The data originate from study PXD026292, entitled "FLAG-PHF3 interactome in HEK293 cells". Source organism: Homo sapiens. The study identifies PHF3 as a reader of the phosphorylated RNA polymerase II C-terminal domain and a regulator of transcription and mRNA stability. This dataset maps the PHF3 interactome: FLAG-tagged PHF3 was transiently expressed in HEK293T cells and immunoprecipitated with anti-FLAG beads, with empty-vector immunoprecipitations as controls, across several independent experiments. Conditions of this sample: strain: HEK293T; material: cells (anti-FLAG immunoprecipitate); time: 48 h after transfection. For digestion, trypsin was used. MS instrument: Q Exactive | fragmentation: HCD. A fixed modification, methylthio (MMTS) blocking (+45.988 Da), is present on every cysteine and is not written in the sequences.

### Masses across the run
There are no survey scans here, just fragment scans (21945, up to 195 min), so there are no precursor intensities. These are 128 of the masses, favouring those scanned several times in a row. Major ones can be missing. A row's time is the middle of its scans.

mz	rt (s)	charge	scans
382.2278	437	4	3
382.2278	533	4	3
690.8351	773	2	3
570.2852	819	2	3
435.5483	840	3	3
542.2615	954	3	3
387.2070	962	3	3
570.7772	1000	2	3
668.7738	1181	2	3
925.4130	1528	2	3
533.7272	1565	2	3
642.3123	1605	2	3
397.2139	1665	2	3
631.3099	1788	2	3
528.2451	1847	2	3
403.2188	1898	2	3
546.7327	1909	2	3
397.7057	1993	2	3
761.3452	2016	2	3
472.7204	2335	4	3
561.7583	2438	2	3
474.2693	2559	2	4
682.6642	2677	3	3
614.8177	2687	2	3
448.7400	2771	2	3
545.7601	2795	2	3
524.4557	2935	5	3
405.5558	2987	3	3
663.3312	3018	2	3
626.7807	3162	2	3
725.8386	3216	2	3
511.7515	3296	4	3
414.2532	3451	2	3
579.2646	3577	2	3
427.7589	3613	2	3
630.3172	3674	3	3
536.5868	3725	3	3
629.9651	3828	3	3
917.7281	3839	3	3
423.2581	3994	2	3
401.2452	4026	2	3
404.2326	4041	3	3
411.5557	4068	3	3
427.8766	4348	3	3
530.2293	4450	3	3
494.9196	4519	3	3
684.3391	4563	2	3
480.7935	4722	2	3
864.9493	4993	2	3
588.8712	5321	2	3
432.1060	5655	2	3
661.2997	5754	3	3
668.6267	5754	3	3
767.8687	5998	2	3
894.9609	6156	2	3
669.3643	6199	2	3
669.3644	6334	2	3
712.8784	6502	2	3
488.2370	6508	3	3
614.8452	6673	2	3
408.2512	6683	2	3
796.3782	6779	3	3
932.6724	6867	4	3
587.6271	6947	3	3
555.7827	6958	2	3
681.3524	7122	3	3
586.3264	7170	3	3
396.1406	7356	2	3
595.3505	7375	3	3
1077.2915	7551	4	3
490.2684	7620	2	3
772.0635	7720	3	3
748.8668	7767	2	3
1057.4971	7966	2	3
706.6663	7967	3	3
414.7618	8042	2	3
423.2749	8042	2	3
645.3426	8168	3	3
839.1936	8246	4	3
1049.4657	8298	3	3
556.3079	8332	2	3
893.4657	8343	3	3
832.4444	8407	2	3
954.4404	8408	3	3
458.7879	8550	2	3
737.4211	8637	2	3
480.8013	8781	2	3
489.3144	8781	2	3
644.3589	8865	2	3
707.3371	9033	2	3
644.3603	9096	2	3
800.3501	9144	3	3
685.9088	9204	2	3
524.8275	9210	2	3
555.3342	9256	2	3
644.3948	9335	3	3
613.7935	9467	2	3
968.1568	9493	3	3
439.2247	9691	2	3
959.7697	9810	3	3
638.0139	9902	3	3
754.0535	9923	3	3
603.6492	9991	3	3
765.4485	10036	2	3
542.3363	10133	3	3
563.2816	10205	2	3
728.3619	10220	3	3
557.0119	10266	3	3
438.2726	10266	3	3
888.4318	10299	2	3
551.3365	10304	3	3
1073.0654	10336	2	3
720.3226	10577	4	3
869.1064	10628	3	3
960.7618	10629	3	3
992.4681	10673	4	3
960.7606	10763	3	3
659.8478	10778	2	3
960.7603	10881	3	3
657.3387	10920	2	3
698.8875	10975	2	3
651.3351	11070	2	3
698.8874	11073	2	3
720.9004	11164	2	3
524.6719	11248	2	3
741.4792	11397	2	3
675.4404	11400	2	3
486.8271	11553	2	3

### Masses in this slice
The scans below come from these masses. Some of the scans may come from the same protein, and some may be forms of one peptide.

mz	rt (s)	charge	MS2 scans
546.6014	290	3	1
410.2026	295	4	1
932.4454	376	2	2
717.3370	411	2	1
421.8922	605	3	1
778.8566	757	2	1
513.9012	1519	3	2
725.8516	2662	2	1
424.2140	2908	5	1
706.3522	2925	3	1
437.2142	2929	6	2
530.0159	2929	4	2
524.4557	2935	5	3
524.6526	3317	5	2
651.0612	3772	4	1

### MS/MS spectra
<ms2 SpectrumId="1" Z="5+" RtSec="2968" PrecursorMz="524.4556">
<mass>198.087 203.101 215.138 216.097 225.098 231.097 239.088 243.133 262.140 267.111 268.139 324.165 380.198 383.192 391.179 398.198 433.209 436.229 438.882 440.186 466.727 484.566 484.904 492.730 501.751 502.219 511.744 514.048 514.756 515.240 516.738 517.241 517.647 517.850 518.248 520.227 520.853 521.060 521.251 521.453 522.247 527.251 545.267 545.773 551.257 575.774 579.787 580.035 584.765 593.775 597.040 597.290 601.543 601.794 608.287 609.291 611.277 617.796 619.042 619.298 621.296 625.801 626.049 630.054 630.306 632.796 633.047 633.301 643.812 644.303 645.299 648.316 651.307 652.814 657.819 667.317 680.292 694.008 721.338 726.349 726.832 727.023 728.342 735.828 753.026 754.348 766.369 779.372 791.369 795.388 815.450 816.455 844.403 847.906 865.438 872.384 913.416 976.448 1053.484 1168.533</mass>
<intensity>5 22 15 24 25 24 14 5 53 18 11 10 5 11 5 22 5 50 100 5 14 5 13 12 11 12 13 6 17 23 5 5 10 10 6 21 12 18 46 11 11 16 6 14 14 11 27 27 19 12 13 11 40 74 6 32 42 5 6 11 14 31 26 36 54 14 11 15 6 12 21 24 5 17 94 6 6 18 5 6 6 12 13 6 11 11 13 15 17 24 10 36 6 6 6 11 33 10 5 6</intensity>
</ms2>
Assignments: y2 = 262.140, y3 = 391.179, y4 = 520.227, y5 = 648.316, y6 = 795.388, y6^2 = 398.198, y7^2 = 466.727, y10^2 = 609.291, y11^2 = 657.819, y11^3 = 438.882, y12^2 = 726.349, y12^3 = 484.566, y15^3 = 608.287, y16^2 = 976.448, y16^3 = 651.307, y17^3 = 694.008, y18^3 = 727.023, b2 = 216.097, b4 = 440.186, b11^2 = 652.814, b14^2 = 779.372, y4-H2O = 502.219, y5-H2O = 630.306, y8-H2O^2 = 522.247, b2-H2O = 198.087, b5-H2O = 521.251, b10-NH3^2 = 575.774, b11-H2O^2 = 643.812, b11-NH3^2 = 644.303, b13-NH3^2 = 721.338, prec-H2O^5 = 520.853, prec-NH3^5 = 521.060, int SHV = 324.165, int PGVE = 383.192, int PGVEHF = 667.317
Potential peptides:
* TNSHVKEELEHPGVEHFKEEDK | firm
Source protein: PHD finger protein 3 (PHF3, Q92576)

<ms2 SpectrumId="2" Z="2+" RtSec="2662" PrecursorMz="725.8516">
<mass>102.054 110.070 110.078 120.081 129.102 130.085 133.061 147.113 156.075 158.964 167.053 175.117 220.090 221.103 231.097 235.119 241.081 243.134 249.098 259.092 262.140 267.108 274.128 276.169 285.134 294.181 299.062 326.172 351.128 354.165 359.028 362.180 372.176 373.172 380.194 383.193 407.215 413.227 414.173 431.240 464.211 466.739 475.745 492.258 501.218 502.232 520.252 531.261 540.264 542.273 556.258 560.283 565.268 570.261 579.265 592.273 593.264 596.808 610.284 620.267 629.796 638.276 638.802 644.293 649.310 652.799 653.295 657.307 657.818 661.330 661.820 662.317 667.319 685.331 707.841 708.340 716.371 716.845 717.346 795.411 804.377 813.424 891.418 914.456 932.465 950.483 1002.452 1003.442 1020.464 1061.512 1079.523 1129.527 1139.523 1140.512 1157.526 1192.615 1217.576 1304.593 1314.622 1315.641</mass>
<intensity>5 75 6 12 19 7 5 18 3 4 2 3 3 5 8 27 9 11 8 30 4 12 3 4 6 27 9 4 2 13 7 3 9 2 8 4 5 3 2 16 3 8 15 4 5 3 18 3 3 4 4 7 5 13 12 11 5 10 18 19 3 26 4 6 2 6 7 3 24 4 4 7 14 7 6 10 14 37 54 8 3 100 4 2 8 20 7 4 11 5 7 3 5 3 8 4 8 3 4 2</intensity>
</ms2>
Assignments: y1 = 147.113, y2 = 294.181, y3 = 431.240, y4 = 560.283, y6 = 716.371, y7 = 813.424, y7^2 = 407.215, y8 = 950.483, y8^2 = 475.745, y9 = 1079.523, y9^2 = 540.264, y10 = 1192.615, y10^2 = 596.808, y11^2 = 661.330, b2 = 259.092, b3 = 372.176, b4 = 501.218, b5 = 638.276, b8 = 891.418, b9 = 1020.464, b10 = 1157.526, b10^2 = 579.265, b11 = 1304.593, b11^2 = 652.799, y1-H2O = 129.102, y1-NH3 = 130.085, y2-H2O = 276.169, y3-H2O = 413.227, y4-H2O = 542.273, y7-H2O = 795.411, y8-H2O = 932.465, y8-H2O^2 = 466.739, y9-H2O = 1061.512, y9-H2O^2 = 531.261, b2-H2O = 241.081, b3-H2O = 354.165, b5-H2O = 620.267, b9-H2O = 1002.452, b10-H2O^2 = 570.261, a1 = 102.054, a2 = 231.097, a5 = 610.284, a10 = 1129.527, prec-H2O^2 = 716.845, int HP = 235.119, int EL = 243.134, int EH-H2O = 249.098, int EH = 267.108, int HF = 285.134, int LEH-H2O = 362.180, int LEH = 380.194, int PGVE = 383.193, int EHF = 414.173, int PGVEH = 520.252, int PGVEHF = 667.319, imm(H) = 110.070, imm(F) = 120.081, b11^2 13C = 653.295, prec-H2O^2 13C = 717.346
Potential peptides:
* EELEHPGVEHFK | firm
Source protein: PHD finger protein 3 (PHF3, Q92576)

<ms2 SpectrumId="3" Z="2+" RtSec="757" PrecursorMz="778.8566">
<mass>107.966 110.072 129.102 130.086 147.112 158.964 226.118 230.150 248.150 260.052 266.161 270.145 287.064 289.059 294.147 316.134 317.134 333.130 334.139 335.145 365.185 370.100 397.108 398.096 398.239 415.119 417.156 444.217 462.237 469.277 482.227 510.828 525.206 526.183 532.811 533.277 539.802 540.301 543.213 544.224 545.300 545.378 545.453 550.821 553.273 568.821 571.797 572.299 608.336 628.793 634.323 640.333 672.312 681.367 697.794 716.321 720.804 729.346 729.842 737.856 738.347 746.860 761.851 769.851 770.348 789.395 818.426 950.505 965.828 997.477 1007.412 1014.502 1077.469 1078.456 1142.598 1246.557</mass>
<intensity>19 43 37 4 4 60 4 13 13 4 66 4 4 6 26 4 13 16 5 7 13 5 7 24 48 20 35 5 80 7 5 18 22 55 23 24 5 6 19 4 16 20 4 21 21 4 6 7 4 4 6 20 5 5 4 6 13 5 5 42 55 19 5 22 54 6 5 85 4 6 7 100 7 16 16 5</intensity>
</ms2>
Assignments: y1 = 147.112, y2 = 294.147, y3 = 365.185, y4 = 462.237, y5 = 533.277, y7 = 789.395, y9 = 1014.502, y10 = 1142.598, y10^2 = 571.797, y11^2 = 640.333, b3 = 415.119, b4 = 543.213, y1-H2O = 129.102, y1-NH3 = 130.086, y2-CH4SO = 230.150, y4-CH4SO = 398.239, y5-CH4SO = 469.277, y9-CH4SO = 950.505, y9-NH3 = 997.477, y10-CH4SO^2 = 539.802, y11-CH4SO^2 = 608.336, b2-H2O = 260.052, b3-H2O = 397.108, b3-NH3 = 398.096, b4-H2O = 525.206, b4-NH3 = 526.183, b8-NH3 = 1007.412, b9-H2O = 1077.469, b9-NH3 = 1078.456, b11-NH3 = 1246.557, prec-CH4SO^2 = 746.860, prec-H2O^2 = 769.851, prec-NH3^2 = 770.348, int PQ = 226.118, int HK = 266.161, int CH = 287.064, int PAM[+15.9949] = 316.134, int PQQQA = 553.273, imm(H) = 110.072, y10-CH4SO^2 13C = 540.301, y10^2 13C = 572.299
Potential peptides:
* QCHKPQQQAPAM[+15.9949]K | firm
Source protein: PHD finger protein 3 (PHF3, Q92576)

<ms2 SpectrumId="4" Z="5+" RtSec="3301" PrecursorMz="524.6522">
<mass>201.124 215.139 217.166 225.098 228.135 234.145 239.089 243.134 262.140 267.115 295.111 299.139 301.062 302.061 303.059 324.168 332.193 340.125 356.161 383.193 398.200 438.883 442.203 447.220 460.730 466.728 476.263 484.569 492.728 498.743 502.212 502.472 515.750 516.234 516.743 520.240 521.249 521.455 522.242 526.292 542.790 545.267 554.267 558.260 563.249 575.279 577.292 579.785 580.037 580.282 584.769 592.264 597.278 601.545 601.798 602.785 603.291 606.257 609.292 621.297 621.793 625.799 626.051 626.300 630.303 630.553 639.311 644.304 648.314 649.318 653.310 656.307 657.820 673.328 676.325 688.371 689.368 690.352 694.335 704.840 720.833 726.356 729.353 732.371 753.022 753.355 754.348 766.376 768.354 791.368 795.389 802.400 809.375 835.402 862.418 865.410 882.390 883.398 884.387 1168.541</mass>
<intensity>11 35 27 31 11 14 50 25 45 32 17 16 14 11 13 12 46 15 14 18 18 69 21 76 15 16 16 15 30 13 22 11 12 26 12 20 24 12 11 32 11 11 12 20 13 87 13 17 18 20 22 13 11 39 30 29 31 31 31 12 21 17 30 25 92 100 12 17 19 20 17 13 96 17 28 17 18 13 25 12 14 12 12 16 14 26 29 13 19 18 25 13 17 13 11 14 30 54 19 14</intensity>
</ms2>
Assignments: y2 = 262.140, y5 = 648.314, y6 = 795.389, y6^2 = 398.200, y7^2 = 466.728, y10^2 = 609.292, y11^2 = 657.820, y11^3 = 438.883, y12^2 = 726.356, y12^3 = 484.569, b10 = 1168.541, b10^2 = 584.769, b11^2 = 653.310, y4-H2O = 502.212, y5-H2O = 630.303, y8-H2O^2 = 522.242, y11-NH3^2 = 649.318, b11-H2O^2 = 644.304, b15-H2O^2 = 835.402, prec-NH3^5 = 521.249, int SHV = 324.168, int N[+0.9840]SH = 340.125, int PGVE = 383.193, prec-NH3^5 13C = 521.455
Potential peptides:
* TN[+0.9840]SHVKEELEHPGVEHFKEEDK | tentative
Source protein: PHD finger protein 3 (PHF3, Q92576), if the peptide is right

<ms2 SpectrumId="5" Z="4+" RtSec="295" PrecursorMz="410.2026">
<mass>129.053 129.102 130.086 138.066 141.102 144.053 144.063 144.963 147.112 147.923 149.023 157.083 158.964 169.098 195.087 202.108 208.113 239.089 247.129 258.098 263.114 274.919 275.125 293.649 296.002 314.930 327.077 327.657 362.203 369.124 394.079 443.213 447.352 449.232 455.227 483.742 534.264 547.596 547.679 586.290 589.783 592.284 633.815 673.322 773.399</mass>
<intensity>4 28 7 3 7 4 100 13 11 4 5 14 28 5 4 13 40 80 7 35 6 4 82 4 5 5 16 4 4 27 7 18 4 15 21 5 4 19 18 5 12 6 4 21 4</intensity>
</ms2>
Assignments: y1 = 147.112, y3 = 362.203, y4 = 449.232, y5 = 586.290, y5^2 = 293.649, y6 = 673.322, y8^2 = 455.227, y9^2 = 483.742, y10^2 = 534.264, y12^2 = 633.815, b2 = 275.125, b2^2 = 138.066, b4 = 443.213, y1-H2O = 129.102, y1-NH3 = 130.086, y11-NH3^2 = 589.783, b6-H2O^2 = 327.657, a2 = 247.129, int PAQTGH = 592.284
Potential peptides:
* HHPAQTGHVSHSSQK | firm
Source protein: PHD finger protein 3 (PHF3, Q92576)

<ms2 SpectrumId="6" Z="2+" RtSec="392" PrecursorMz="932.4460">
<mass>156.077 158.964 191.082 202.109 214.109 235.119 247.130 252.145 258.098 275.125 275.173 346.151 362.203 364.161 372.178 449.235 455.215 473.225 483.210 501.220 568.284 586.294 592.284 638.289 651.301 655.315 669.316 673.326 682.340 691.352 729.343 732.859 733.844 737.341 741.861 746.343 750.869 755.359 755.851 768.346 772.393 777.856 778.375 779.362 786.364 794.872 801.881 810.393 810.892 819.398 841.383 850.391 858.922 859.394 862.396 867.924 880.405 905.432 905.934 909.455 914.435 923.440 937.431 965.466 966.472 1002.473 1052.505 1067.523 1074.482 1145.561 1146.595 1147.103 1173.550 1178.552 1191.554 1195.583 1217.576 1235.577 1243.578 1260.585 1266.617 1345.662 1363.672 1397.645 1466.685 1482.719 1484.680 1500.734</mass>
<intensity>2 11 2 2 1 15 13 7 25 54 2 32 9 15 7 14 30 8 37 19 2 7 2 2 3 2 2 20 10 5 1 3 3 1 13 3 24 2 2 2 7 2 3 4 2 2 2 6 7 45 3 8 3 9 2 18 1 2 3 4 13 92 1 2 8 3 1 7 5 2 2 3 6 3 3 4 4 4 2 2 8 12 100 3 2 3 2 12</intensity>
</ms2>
Against scan 5, the neutral mass is about 226.10 Da heavier. The peaks in common include scan 5's y3, y4, y5 and y6. Moved by the same mass: that scan's b2 to 501.220 (b4 here), b4 to 669.316 (b6 here).
Assignments: y2 = 275.173, y3 = 362.203, y4 = 449.235, y5 = 586.294, y6 = 673.326, y7 = 772.393, y8 = 909.455, y9 = 966.472, y10 = 1067.523, y11 = 1195.583, y12 = 1266.617, y13 = 1363.672, y13^2 = 682.340, y14 = 1500.734, y14^2 = 750.869, y15^2 = 819.398, y16^2 = 867.924, b3 = 364.161, b4 = 501.220, b6 = 669.316, b16^2 = 859.394, y5-H2O = 568.284, y6-H2O = 655.315, y11-NH3 = 1178.552, y13-H2O = 1345.662, y14-H2O = 1482.719, y14-H2O^2 = 741.861, y15-H2O^2 = 810.393, y15-NH3^2 = 810.892, y16-H2O^2 = 858.922, b3-H2O = 346.151, b4-H2O = 483.210, b6-H2O = 651.301, b7-H2O = 779.362, b8-H2O = 880.405, b9-H2O = 937.431, b10-H2O = 1074.482, b11-H2O = 1173.550, b12-H2O = 1260.585, b13-H2O = 1397.645, b14-H2O = 1484.680, b15-H2O^2 = 786.364, b16-H2O^2 = 850.391, a4 = 473.225, prec-H2O^2 = 923.440, int PH = 235.119, int HH-CO = 247.130, int HH = 275.125, int PHH = 372.178, int PAQTGH = 592.284
Potential peptides:
* EPHHPAQTGHVSHSSQK | firm
Source protein: PHD finger protein 3 (PHF3, Q92576)

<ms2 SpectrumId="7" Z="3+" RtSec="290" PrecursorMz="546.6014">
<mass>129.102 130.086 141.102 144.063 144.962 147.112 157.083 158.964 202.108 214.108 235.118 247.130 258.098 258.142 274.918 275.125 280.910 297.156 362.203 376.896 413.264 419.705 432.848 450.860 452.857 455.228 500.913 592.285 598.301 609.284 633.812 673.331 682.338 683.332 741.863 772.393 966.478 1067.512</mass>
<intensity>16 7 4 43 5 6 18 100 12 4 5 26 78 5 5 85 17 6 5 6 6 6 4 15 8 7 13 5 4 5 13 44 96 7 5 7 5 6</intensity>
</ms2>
Same neutral mass as scan 5, in a different charge state and at about the same time. The peaks in common include that scan's b2, y1, y3, y6, y8^2 and y12^2.
Assignments: y1 = 147.112, y3 = 362.203, y6 = 673.331, y7 = 772.393, y8^2 = 455.228, y9 = 966.478, y10 = 1067.512, y12^2 = 633.812, y13^2 = 682.338, y14^3 = 500.913, b2 = 275.125, y1-H2O = 129.102, y1-NH3 = 130.086, y2-NH3 = 258.142, y14-H2O^2 = 741.863, a2 = 247.130, int HP = 235.118, int PAQ = 297.156, int PAQTGH = 592.285
Potential peptides:
* HHPAQTGHVSHSSQK | firm
Source protein: PHD finger protein 3 (PHF3, Q92576)

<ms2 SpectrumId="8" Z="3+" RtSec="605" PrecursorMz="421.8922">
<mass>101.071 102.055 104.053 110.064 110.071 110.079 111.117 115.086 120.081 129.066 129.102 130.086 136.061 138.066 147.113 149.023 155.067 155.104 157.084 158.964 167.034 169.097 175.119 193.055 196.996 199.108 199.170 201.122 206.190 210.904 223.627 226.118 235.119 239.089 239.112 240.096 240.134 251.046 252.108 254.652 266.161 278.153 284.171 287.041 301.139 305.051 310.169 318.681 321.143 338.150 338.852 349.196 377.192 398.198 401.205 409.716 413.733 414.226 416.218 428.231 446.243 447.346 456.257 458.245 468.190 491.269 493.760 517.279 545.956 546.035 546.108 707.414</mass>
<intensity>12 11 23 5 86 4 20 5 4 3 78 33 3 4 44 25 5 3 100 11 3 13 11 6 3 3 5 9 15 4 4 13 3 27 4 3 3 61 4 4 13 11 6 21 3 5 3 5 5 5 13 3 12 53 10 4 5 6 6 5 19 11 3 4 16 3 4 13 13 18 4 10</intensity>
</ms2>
Assignments: y1 = 147.113, y2 = 278.153, y4 = 446.243, y4^2 = 223.627, y5 = 517.279, b2 = 266.161, b4 = 491.269, b5^2 = 310.169, b7^2 = 409.716, b8^2 = 458.245, b9^2 = 493.760, y1-H2O = 129.102, y1-NH3 = 130.086, y4-H2O = 428.231, b7-NH3^2 = 401.205, prec-NH3^3 = 416.218, int APA = 240.134, imm(Q) = 101.071, imm(M) = 104.053, imm(H) = 110.071
Potential peptides:
* HKPQQQAPAMK | firm
Source protein: PHD finger protein 3 (PHF3, Q92576)

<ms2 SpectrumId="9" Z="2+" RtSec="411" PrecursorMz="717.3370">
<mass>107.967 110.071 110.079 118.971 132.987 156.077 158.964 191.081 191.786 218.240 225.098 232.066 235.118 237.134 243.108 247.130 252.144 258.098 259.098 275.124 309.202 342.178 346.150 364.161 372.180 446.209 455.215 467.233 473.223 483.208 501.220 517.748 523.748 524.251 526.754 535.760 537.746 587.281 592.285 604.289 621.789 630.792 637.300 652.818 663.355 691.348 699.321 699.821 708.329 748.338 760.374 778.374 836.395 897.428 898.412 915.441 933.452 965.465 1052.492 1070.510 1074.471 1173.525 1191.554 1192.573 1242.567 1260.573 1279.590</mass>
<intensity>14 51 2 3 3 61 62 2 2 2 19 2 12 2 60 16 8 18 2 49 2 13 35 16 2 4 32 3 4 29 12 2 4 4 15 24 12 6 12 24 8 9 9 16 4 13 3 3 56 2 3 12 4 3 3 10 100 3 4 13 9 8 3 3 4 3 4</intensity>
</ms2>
Against scan 6, this peptide measures about 430.22 Da lighter. The peaks in common include that scan's b3 and b4. Shifted by that mass: that scan's y5 to 156.077 (y1 here), y6 to 243.108 (y2 here), y7 to 342.178 (y3 here), y10 to 637.300 (y6 here), y12 to 836.395 (y8 here).
Assignments: y1 = 156.077, y2 = 243.108, y3 = 342.178, y6 = 637.300, y8 = 836.395, y9 = 933.452, y9^2 = 467.233, y10 = 1070.510, y10^2 = 535.760, y11^2 = 604.289, y12^2 = 652.818, b3 = 364.161, b4 = 501.220, b8 = 898.412, b11 = 1191.554, y2-H2O = 225.098, y7-NH3 = 748.338, y9-H2O = 915.441, y10-H2O = 1052.492, y10-H2O^2 = 526.754, b3-H2O = 346.150, b4-H2O = 483.208, b10-H2O = 1074.471, b10-H2O^2 = 537.746, b11-H2O^2 = 587.281, b12-H2O = 1260.573, b12-H2O^2 = 630.792, a4 = 473.223, prec-H2O^2 = 708.329, int PH = 235.118, int HV = 237.134, int HH-CO = 247.130, int HH = 275.124, int PHH = 372.180, int PAQTGH = 592.285, imm(H) = 110.071
Potential peptides:
* EPHHPAQTGHVSH | firm
Source protein: PHD finger protein 3 (PHF3, Q92576)

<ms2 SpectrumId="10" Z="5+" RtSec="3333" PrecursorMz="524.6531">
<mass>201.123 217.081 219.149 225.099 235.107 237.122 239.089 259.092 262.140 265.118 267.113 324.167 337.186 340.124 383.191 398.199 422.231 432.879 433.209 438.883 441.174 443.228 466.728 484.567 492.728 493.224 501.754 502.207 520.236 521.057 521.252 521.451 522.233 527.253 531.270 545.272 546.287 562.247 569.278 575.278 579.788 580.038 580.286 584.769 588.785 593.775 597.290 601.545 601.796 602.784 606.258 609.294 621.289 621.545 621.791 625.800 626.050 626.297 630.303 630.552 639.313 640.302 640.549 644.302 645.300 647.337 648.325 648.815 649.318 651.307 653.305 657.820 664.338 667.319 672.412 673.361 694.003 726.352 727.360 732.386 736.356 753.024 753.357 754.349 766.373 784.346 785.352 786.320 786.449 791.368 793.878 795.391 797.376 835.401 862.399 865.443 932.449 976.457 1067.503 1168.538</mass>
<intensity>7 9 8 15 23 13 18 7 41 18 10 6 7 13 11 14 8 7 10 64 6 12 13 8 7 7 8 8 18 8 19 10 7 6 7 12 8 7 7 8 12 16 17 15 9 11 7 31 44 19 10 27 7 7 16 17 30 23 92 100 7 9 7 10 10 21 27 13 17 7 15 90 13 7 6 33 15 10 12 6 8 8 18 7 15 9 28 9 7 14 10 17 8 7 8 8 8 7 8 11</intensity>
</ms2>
Relative to scan 1, the neutral mass is about 0.99 Da heavier. Shared peaks include that scan's y10^2, y11^2, y11^3, y12^2, y12^3, y16^2, y16^3 and y17^3. Shifted by that mass, divided by the ion's charge: that scan's b2 to 217.081, b4 to 441.174, b11^2 to 653.305.
Assignments: y2 = 262.140, y5 = 648.325, y6 = 795.391, y6^2 = 398.199, y7 = 932.449, y7^2 = 466.728, y10^2 = 609.294, y11^2 = 657.820, y11^3 = 438.883, y12^2 = 726.352, y12^3 = 484.567, y16^2 = 976.457, y16^3 = 651.307, y17^3 = 694.003, b2 = 217.081, b4 = 441.174, b7 = 797.376, b10 = 1168.538, b10^2 = 584.769, b11^2 = 653.305, y4-H2O = 502.207, y5-H2O = 630.303, y11-H2O^2 = 648.815, b5-H2O = 522.233, b11-H2O^2 = 644.302, b15-H2O^2 = 835.401, prec-H2O^5 = 521.057, prec-NH3^5 = 521.252, int SHV = 324.167, int N[+0.9840]SH = 340.124, int PGVE = 383.191, int PGVEHF = 667.319, prec-NH3^5 13C = 521.451, y11-H2O^2 13C = 649.318
Potential peptides:
* TN[+0.9840]SHVKEELEHPGVEHFKEEDK | good
Source protein: PHD finger protein 3 (PHF3, Q92576)

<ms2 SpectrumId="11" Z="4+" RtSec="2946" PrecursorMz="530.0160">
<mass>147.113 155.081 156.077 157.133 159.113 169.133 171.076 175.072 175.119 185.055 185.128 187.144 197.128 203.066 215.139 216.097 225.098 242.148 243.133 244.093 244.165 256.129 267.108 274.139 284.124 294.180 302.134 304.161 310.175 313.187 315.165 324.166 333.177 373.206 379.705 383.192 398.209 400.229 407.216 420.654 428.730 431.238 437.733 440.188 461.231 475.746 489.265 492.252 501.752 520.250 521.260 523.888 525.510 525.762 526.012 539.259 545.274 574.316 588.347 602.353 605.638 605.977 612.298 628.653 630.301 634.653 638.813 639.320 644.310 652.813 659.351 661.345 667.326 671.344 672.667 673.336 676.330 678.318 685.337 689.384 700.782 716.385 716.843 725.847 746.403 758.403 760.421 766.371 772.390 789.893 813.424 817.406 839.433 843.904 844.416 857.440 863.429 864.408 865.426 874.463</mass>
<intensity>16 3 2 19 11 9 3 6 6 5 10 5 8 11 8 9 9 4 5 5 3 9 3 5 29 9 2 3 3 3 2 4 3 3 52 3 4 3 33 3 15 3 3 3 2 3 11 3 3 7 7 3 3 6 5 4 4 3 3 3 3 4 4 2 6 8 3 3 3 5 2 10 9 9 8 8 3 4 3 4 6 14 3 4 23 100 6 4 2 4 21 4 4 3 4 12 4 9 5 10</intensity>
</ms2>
Against scan 1, the neutral mass is about 501.21 Da lighter. Shared peaks include scan 1's b2, b4 and b11^2. Shifted by that mass, divided by the ion's charge: that scan's y5 to 147.113 (y1 here), y6 to 294.180 (y2 here), y11^2 to 407.216 (y7^2 here), y12^2 to 475.746 (y8^2 here), y16^2 to 725.847 (y12^2 here).
Assignments: y1 = 147.113, y2 = 294.180, y3 = 431.238, y5 = 659.351, y7 = 813.424, y7^2 = 407.216, y8^2 = 475.746, y10^3 = 398.209, y12^2 = 725.847, y13^2 = 789.893, y14^2 = 839.433, y15^3 = 605.638, y16^3 = 634.653, y17^3 = 672.667, b2 = 216.097, b4 = 440.188, b5 = 539.259, b11^2 = 652.813, b15^2 = 843.904, y12-H2O^2 = 716.843, prec-H2O^4 = 525.510, prec-NH3^4 = 525.762, int SHV = 324.166, int PGVE = 383.192, int PGVEH = 520.250, prec-NH3^4 13C = 526.012, y15^3 13C = 605.977
Potential peptides:
* TNSHVKEELEHPGVEHFK | firm
Source protein: PHD finger protein 3 (PHF3, Q92576)

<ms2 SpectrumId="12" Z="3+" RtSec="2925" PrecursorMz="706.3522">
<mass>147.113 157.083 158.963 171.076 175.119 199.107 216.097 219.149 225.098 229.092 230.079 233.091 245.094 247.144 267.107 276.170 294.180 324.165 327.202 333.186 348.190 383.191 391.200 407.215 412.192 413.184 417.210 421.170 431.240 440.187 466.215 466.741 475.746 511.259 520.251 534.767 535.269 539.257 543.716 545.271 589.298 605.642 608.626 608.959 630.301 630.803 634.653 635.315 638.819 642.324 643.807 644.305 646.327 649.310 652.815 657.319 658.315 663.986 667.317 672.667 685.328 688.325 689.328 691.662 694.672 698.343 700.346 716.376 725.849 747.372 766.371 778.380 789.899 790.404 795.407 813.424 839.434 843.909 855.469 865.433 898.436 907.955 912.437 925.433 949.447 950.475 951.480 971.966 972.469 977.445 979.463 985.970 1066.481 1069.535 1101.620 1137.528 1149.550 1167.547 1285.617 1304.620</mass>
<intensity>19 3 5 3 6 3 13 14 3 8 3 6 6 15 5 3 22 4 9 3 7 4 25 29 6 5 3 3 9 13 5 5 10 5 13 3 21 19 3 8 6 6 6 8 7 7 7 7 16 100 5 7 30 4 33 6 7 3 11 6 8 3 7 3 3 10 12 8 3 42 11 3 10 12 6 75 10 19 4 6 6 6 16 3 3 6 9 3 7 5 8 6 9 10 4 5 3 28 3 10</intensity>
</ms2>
Same neutral mass as scan 11, at another charge and at about the same time. Recurring here: scan 11's y7^2, y8^2, y12^2, y13^2, y14^2, y15^3, y16^3 and y17^3.
Assignments: y1 = 147.113, y2 = 294.180, y3 = 431.240, y6 = 716.376, y7 = 813.424, y7^2 = 407.215, y8 = 950.475, y8^2 = 475.746, y12^2 = 725.849, y13^2 = 789.899, y14^2 = 839.434, y15^2 = 907.955, y15^3 = 605.642, y16^2 = 951.480, y16^3 = 634.653, y17^3 = 672.667, b2 = 216.097, b4 = 440.187, b5 = 539.257, b8 = 925.433, b11 = 1304.620, b11^2 = 652.815, b15^2 = 843.909, b16^2 = 912.437, b17^2 = 985.970, y2-H2O = 276.170, y5-NH3 = 642.324, y7-H2O = 795.407, y8-H2O^2 = 466.741, b7-H2O = 778.380, b10-H2O = 1149.550, b11-H2O^2 = 643.807, b11-NH3^2 = 644.305, a4 = 412.192, a5 = 511.259, prec-H2O^3 = 700.346, int SH = 225.098, int EH = 267.107, int SHV = 324.165, int PGVE = 383.191, int PGVEH = 520.251, int PGVEHF = 667.317, y13^2 13C = 790.404
Potential peptides:
* TNSHVKEELEHPGVEHFK | firm
Source protein: PHD finger protein 3 (PHF3, Q92576)

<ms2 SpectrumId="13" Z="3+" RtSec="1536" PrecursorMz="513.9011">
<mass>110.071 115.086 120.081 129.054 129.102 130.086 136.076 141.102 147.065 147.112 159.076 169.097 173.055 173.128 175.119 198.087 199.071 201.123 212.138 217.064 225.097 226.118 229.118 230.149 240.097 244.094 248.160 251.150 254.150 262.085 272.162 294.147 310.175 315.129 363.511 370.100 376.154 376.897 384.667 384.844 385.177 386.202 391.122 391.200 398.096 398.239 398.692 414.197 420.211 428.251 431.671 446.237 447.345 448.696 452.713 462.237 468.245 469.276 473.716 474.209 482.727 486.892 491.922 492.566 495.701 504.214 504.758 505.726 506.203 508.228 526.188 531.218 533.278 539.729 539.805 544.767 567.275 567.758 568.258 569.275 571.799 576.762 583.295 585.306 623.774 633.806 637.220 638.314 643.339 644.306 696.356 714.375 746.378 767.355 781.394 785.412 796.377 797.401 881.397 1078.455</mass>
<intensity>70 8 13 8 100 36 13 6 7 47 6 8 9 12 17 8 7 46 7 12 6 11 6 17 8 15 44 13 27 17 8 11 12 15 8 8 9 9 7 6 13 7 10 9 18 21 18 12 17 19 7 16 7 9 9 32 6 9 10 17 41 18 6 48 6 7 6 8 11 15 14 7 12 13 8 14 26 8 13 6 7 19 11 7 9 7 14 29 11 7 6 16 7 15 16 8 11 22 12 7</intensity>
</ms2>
Compared with scan 3, this peptide measures about 17.02 Da lighter. The peaks in common include scan 3's y1, y2, y4, y5 and y10^2. Shifted by that mass: scan 3's b3 to 398.096, b4 to 526.188.
Assignments: y1 = 147.112, y2 = 294.147, y4 = 462.237, y5 = 533.278, y10^2 = 571.799, b3 = 398.096, b4 = 526.188, b6^2 = 376.154, b8^2 = 504.214, b9 = 1078.455, b9^2 = 539.729, b11^2 = 623.774, y1-H2O = 129.102, y1-NH3 = 130.086, y2-CH4SO = 230.149, y4-CH4SO = 398.239, y5-CH4SO = 469.276, y6-NH3 = 644.306, y10-CH4SO^2 = 539.805, b7-NH3^2 = 431.671, b8-NH3^2 = 495.701, b9-NH3^2 = 531.218, a3 = 370.100, prec-CH4SO^3 = 492.566, prec-NH3^3 = 508.228, imm(H) = 110.071
Potential peptides:
* [-17.0265]-QCHKPQQQAPAM[+15.9949]K | firm
Source protein: PHD finger protein 3 (PHF3, Q92576)

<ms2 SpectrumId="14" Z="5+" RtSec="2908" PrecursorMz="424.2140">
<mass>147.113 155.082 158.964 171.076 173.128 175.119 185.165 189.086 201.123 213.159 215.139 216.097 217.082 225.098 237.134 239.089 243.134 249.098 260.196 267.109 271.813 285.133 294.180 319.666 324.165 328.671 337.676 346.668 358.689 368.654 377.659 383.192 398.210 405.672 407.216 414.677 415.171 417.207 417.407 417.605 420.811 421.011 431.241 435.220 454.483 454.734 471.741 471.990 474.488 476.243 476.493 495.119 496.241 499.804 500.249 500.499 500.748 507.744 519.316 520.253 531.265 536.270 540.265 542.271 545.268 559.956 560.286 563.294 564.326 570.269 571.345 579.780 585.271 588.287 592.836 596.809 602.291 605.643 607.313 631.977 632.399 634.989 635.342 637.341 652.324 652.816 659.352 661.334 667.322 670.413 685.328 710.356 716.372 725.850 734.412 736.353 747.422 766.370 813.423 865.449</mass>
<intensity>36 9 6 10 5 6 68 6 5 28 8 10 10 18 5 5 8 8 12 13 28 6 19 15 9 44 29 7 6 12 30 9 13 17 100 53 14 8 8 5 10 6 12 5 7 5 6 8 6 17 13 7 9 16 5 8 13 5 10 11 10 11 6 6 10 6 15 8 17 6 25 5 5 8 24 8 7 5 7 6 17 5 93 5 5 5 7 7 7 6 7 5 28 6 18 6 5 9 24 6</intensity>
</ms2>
Same neutral mass as scan 12, in a different charge state and at about the same time. The peaks in common include that scan's y1, y2, y3, y6, y7, y7^2, y12^2 and y15^3.
Assignments: y1 = 147.113, y2 = 294.180, y3 = 431.241, y4 = 560.286, y5 = 659.352, y6 = 716.372, y6^2 = 358.689, y7 = 813.423, y7^2 = 407.216, y7^3 = 271.813, y9^2 = 540.265, y10^2 = 596.809, y10^3 = 398.210, y11^2 = 661.334, y12^2 = 725.850, y14^3 = 559.956, y15^3 = 605.643, b2 = 216.097, b11^2 = 652.816, y4-H2O = 542.271, y9-H2O^2 = 531.265, y11-H2O^2 = 652.324, prec-NH3^5 = 420.811, int SHV = 324.165, int PGVE = 383.192, int PGVEH = 520.253, int PGVEHF = 667.322, prec-NH3^5 13C = 421.011
Potential peptides:
* TNSHVKEELEHPGVEHFK | firm
Source protein: PHD finger protein 3 (PHF3, Q92576)

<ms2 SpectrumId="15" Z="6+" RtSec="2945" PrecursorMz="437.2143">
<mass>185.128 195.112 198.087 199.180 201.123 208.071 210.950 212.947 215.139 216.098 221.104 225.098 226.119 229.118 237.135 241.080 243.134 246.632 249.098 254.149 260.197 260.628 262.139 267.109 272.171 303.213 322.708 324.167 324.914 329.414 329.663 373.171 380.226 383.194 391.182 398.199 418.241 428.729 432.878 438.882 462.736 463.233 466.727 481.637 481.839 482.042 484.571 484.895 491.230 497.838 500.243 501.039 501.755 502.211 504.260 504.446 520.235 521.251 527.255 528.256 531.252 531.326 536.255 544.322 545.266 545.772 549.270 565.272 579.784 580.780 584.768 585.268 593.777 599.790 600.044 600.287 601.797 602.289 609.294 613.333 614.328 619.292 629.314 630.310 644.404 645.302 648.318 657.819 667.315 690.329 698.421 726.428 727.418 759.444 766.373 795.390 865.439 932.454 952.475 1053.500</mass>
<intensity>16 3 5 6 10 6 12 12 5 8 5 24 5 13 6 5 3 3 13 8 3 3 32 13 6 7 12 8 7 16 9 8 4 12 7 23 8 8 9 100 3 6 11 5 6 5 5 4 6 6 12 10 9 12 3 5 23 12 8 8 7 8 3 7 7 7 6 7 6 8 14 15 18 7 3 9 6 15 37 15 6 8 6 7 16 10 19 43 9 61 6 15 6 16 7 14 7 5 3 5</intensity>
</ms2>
Same neutral mass as scan 1, at another charge and at about the same time. Shared peaks include scan 1's y5, y6, y6^2, y7^2, y10^2, y11^2, y11^3 and y12^3.
Assignments: y2 = 262.139, y3 = 391.182, y5 = 648.318, y6 = 795.390, y6^2 = 398.199, y7 = 932.454, y7^2 = 466.727, y8^2 = 531.252, y9^2 = 580.780, y10^2 = 609.294, y11^2 = 657.819, y11^3 = 438.882, y12^3 = 484.571, y14^3 = 565.272, b2 = 216.098, y3-H2O = 373.171, y4-H2O = 502.211, y5-H2O = 630.310, y10-H2O^2 = 600.287, b2-H2O = 198.087, b5-H2O = 521.251, int PGV = 254.149, int SHV = 324.167, int PGVE = 383.194, int PGVEHF = 667.315
Potential peptides:
* TNSHVKEELEHPGVEHFKEEDK | firm
Source protein: PHD finger protein 3 (PHF3, Q92576)

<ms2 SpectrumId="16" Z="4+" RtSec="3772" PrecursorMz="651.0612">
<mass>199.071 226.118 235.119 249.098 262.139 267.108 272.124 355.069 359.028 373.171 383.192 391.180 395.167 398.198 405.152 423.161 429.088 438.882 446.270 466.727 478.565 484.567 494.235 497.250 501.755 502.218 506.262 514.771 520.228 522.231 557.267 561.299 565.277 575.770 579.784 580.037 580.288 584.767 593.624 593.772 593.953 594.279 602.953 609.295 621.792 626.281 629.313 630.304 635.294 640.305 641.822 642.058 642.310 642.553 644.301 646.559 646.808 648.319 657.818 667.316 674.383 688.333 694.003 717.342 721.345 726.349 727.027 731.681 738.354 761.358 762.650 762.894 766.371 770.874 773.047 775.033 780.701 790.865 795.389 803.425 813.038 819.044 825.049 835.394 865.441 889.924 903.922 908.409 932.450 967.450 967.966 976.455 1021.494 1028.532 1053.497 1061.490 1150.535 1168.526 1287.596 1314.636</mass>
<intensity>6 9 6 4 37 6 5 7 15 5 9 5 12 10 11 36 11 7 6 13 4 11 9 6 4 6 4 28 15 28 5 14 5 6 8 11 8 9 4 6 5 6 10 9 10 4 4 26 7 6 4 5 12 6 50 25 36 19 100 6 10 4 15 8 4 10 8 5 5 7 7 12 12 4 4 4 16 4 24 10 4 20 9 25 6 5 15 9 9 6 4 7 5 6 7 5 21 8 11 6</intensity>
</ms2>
Compared with scan 1, the neutral mass is about 17.03 Da lighter. Shared peaks include scan 1's y10^2, y11^2, y11^3, y12^2, y12^3, y16^2, y17^3 and y18^3. Moved by the same mass, divided by the ion's charge: that scan's b2 to 199.071, b4 to 423.161, b11^2 to 644.301, b14^2 to 770.874.
Assignments: y2 = 262.139, y3 = 391.180, y4 = 520.228, y5 = 648.319, y6 = 795.389, y6^2 = 398.198, y7 = 932.450, y7^2 = 466.727, y8 = 1061.490, y10^2 = 609.295, y11 = 1314.636, y11^2 = 657.818, y11^3 = 438.882, y12^2 = 726.349, y12^3 = 484.567, y13^2 = 790.865, y14^3 = 565.277, y16^2 = 976.455, y17^3 = 694.003, y18^3 = 727.027, y19^4 = 579.784, b2 = 199.071, b4 = 423.161, b5 = 522.231, b8 = 908.409, b9 = 1021.494, b10 = 1150.535, b10^2 = 575.770, b11 = 1287.596, b11^2 = 644.301, b13^2 = 721.345, b14^2 = 770.874, b15^2 = 835.394, b15^3 = 557.267, b16^2 = 903.922, b16^3 = 602.953, b20^3 = 780.701, b21^3 = 819.044, y3-H2O = 373.171, y4-H2O = 502.218, y5-H2O = 630.304, y12-H2O^2 = 717.342, y16-H2O^2 = 967.450, b4-H2O = 405.152, b7-H2O = 761.358, b11-H2O^2 = 635.294, a4 = 395.167, a5 = 494.235, prec-H2O^4 = 646.559, prec-NH3^4 = 646.808, int HP = 235.119, int EH-H2O = 249.098, int EH = 267.108, int PGVE = 383.192, int PGVEHF = 667.316, y19^4 13C = 580.037, y19^4 13C2 = 580.288
Potential peptides:
* TN[-17.0265]SHVKEELEHPGVEHFKEEDK | fair
Source protein: PHD finger protein 3 (PHF3, Q92576), if the peptide is right

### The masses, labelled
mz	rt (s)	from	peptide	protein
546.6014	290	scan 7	HHPAQTGHVSHSSQK	PHF3
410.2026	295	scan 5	HHPAQTGHVSHSSQK	PHF3
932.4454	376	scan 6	EPHHPAQTGHVSHSSQK	PHF3
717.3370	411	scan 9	EPHHPAQTGHVSH	PHF3
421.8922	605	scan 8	HKPQQQAPAMK	PHF3
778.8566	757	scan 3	QCHKPQQQAPAM[+15.9949]K	PHF3
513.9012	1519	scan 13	[-17.0265]-QCHKPQQQAPAM[+15.9949]K	PHF3
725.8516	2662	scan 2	EELEHPGVEHFK	PHF3
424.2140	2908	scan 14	TNSHVKEELEHPGVEHFK	PHF3
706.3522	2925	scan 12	TNSHVKEELEHPGVEHFK	PHF3
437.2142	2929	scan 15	TNSHVKEELEHPGVEHFKEEDK	PHF3
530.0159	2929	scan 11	TNSHVKEELEHPGVEHFK	PHF3
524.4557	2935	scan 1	TNSHVKEELEHPGVEHFKEEDK	PHF3
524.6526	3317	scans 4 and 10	TN[+0.9840]SHVKEELEHPGVEHFKEEDK	PHF3
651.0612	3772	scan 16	TN[-17.0265]SHVKEELEHPGVEHFKEEDK (uncertain)	PHF3, if the peptide is right

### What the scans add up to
- Scans 1, 2, 3, 5, 6, 7, 8, 9, 10, 11, 12, 13, 14 and 15: 8 peptides of PHD finger protein 3 (PHF3, Q92576). These scans cover residues 609-660 of its 2039 residues. Scans 4 and 16 may belong here too.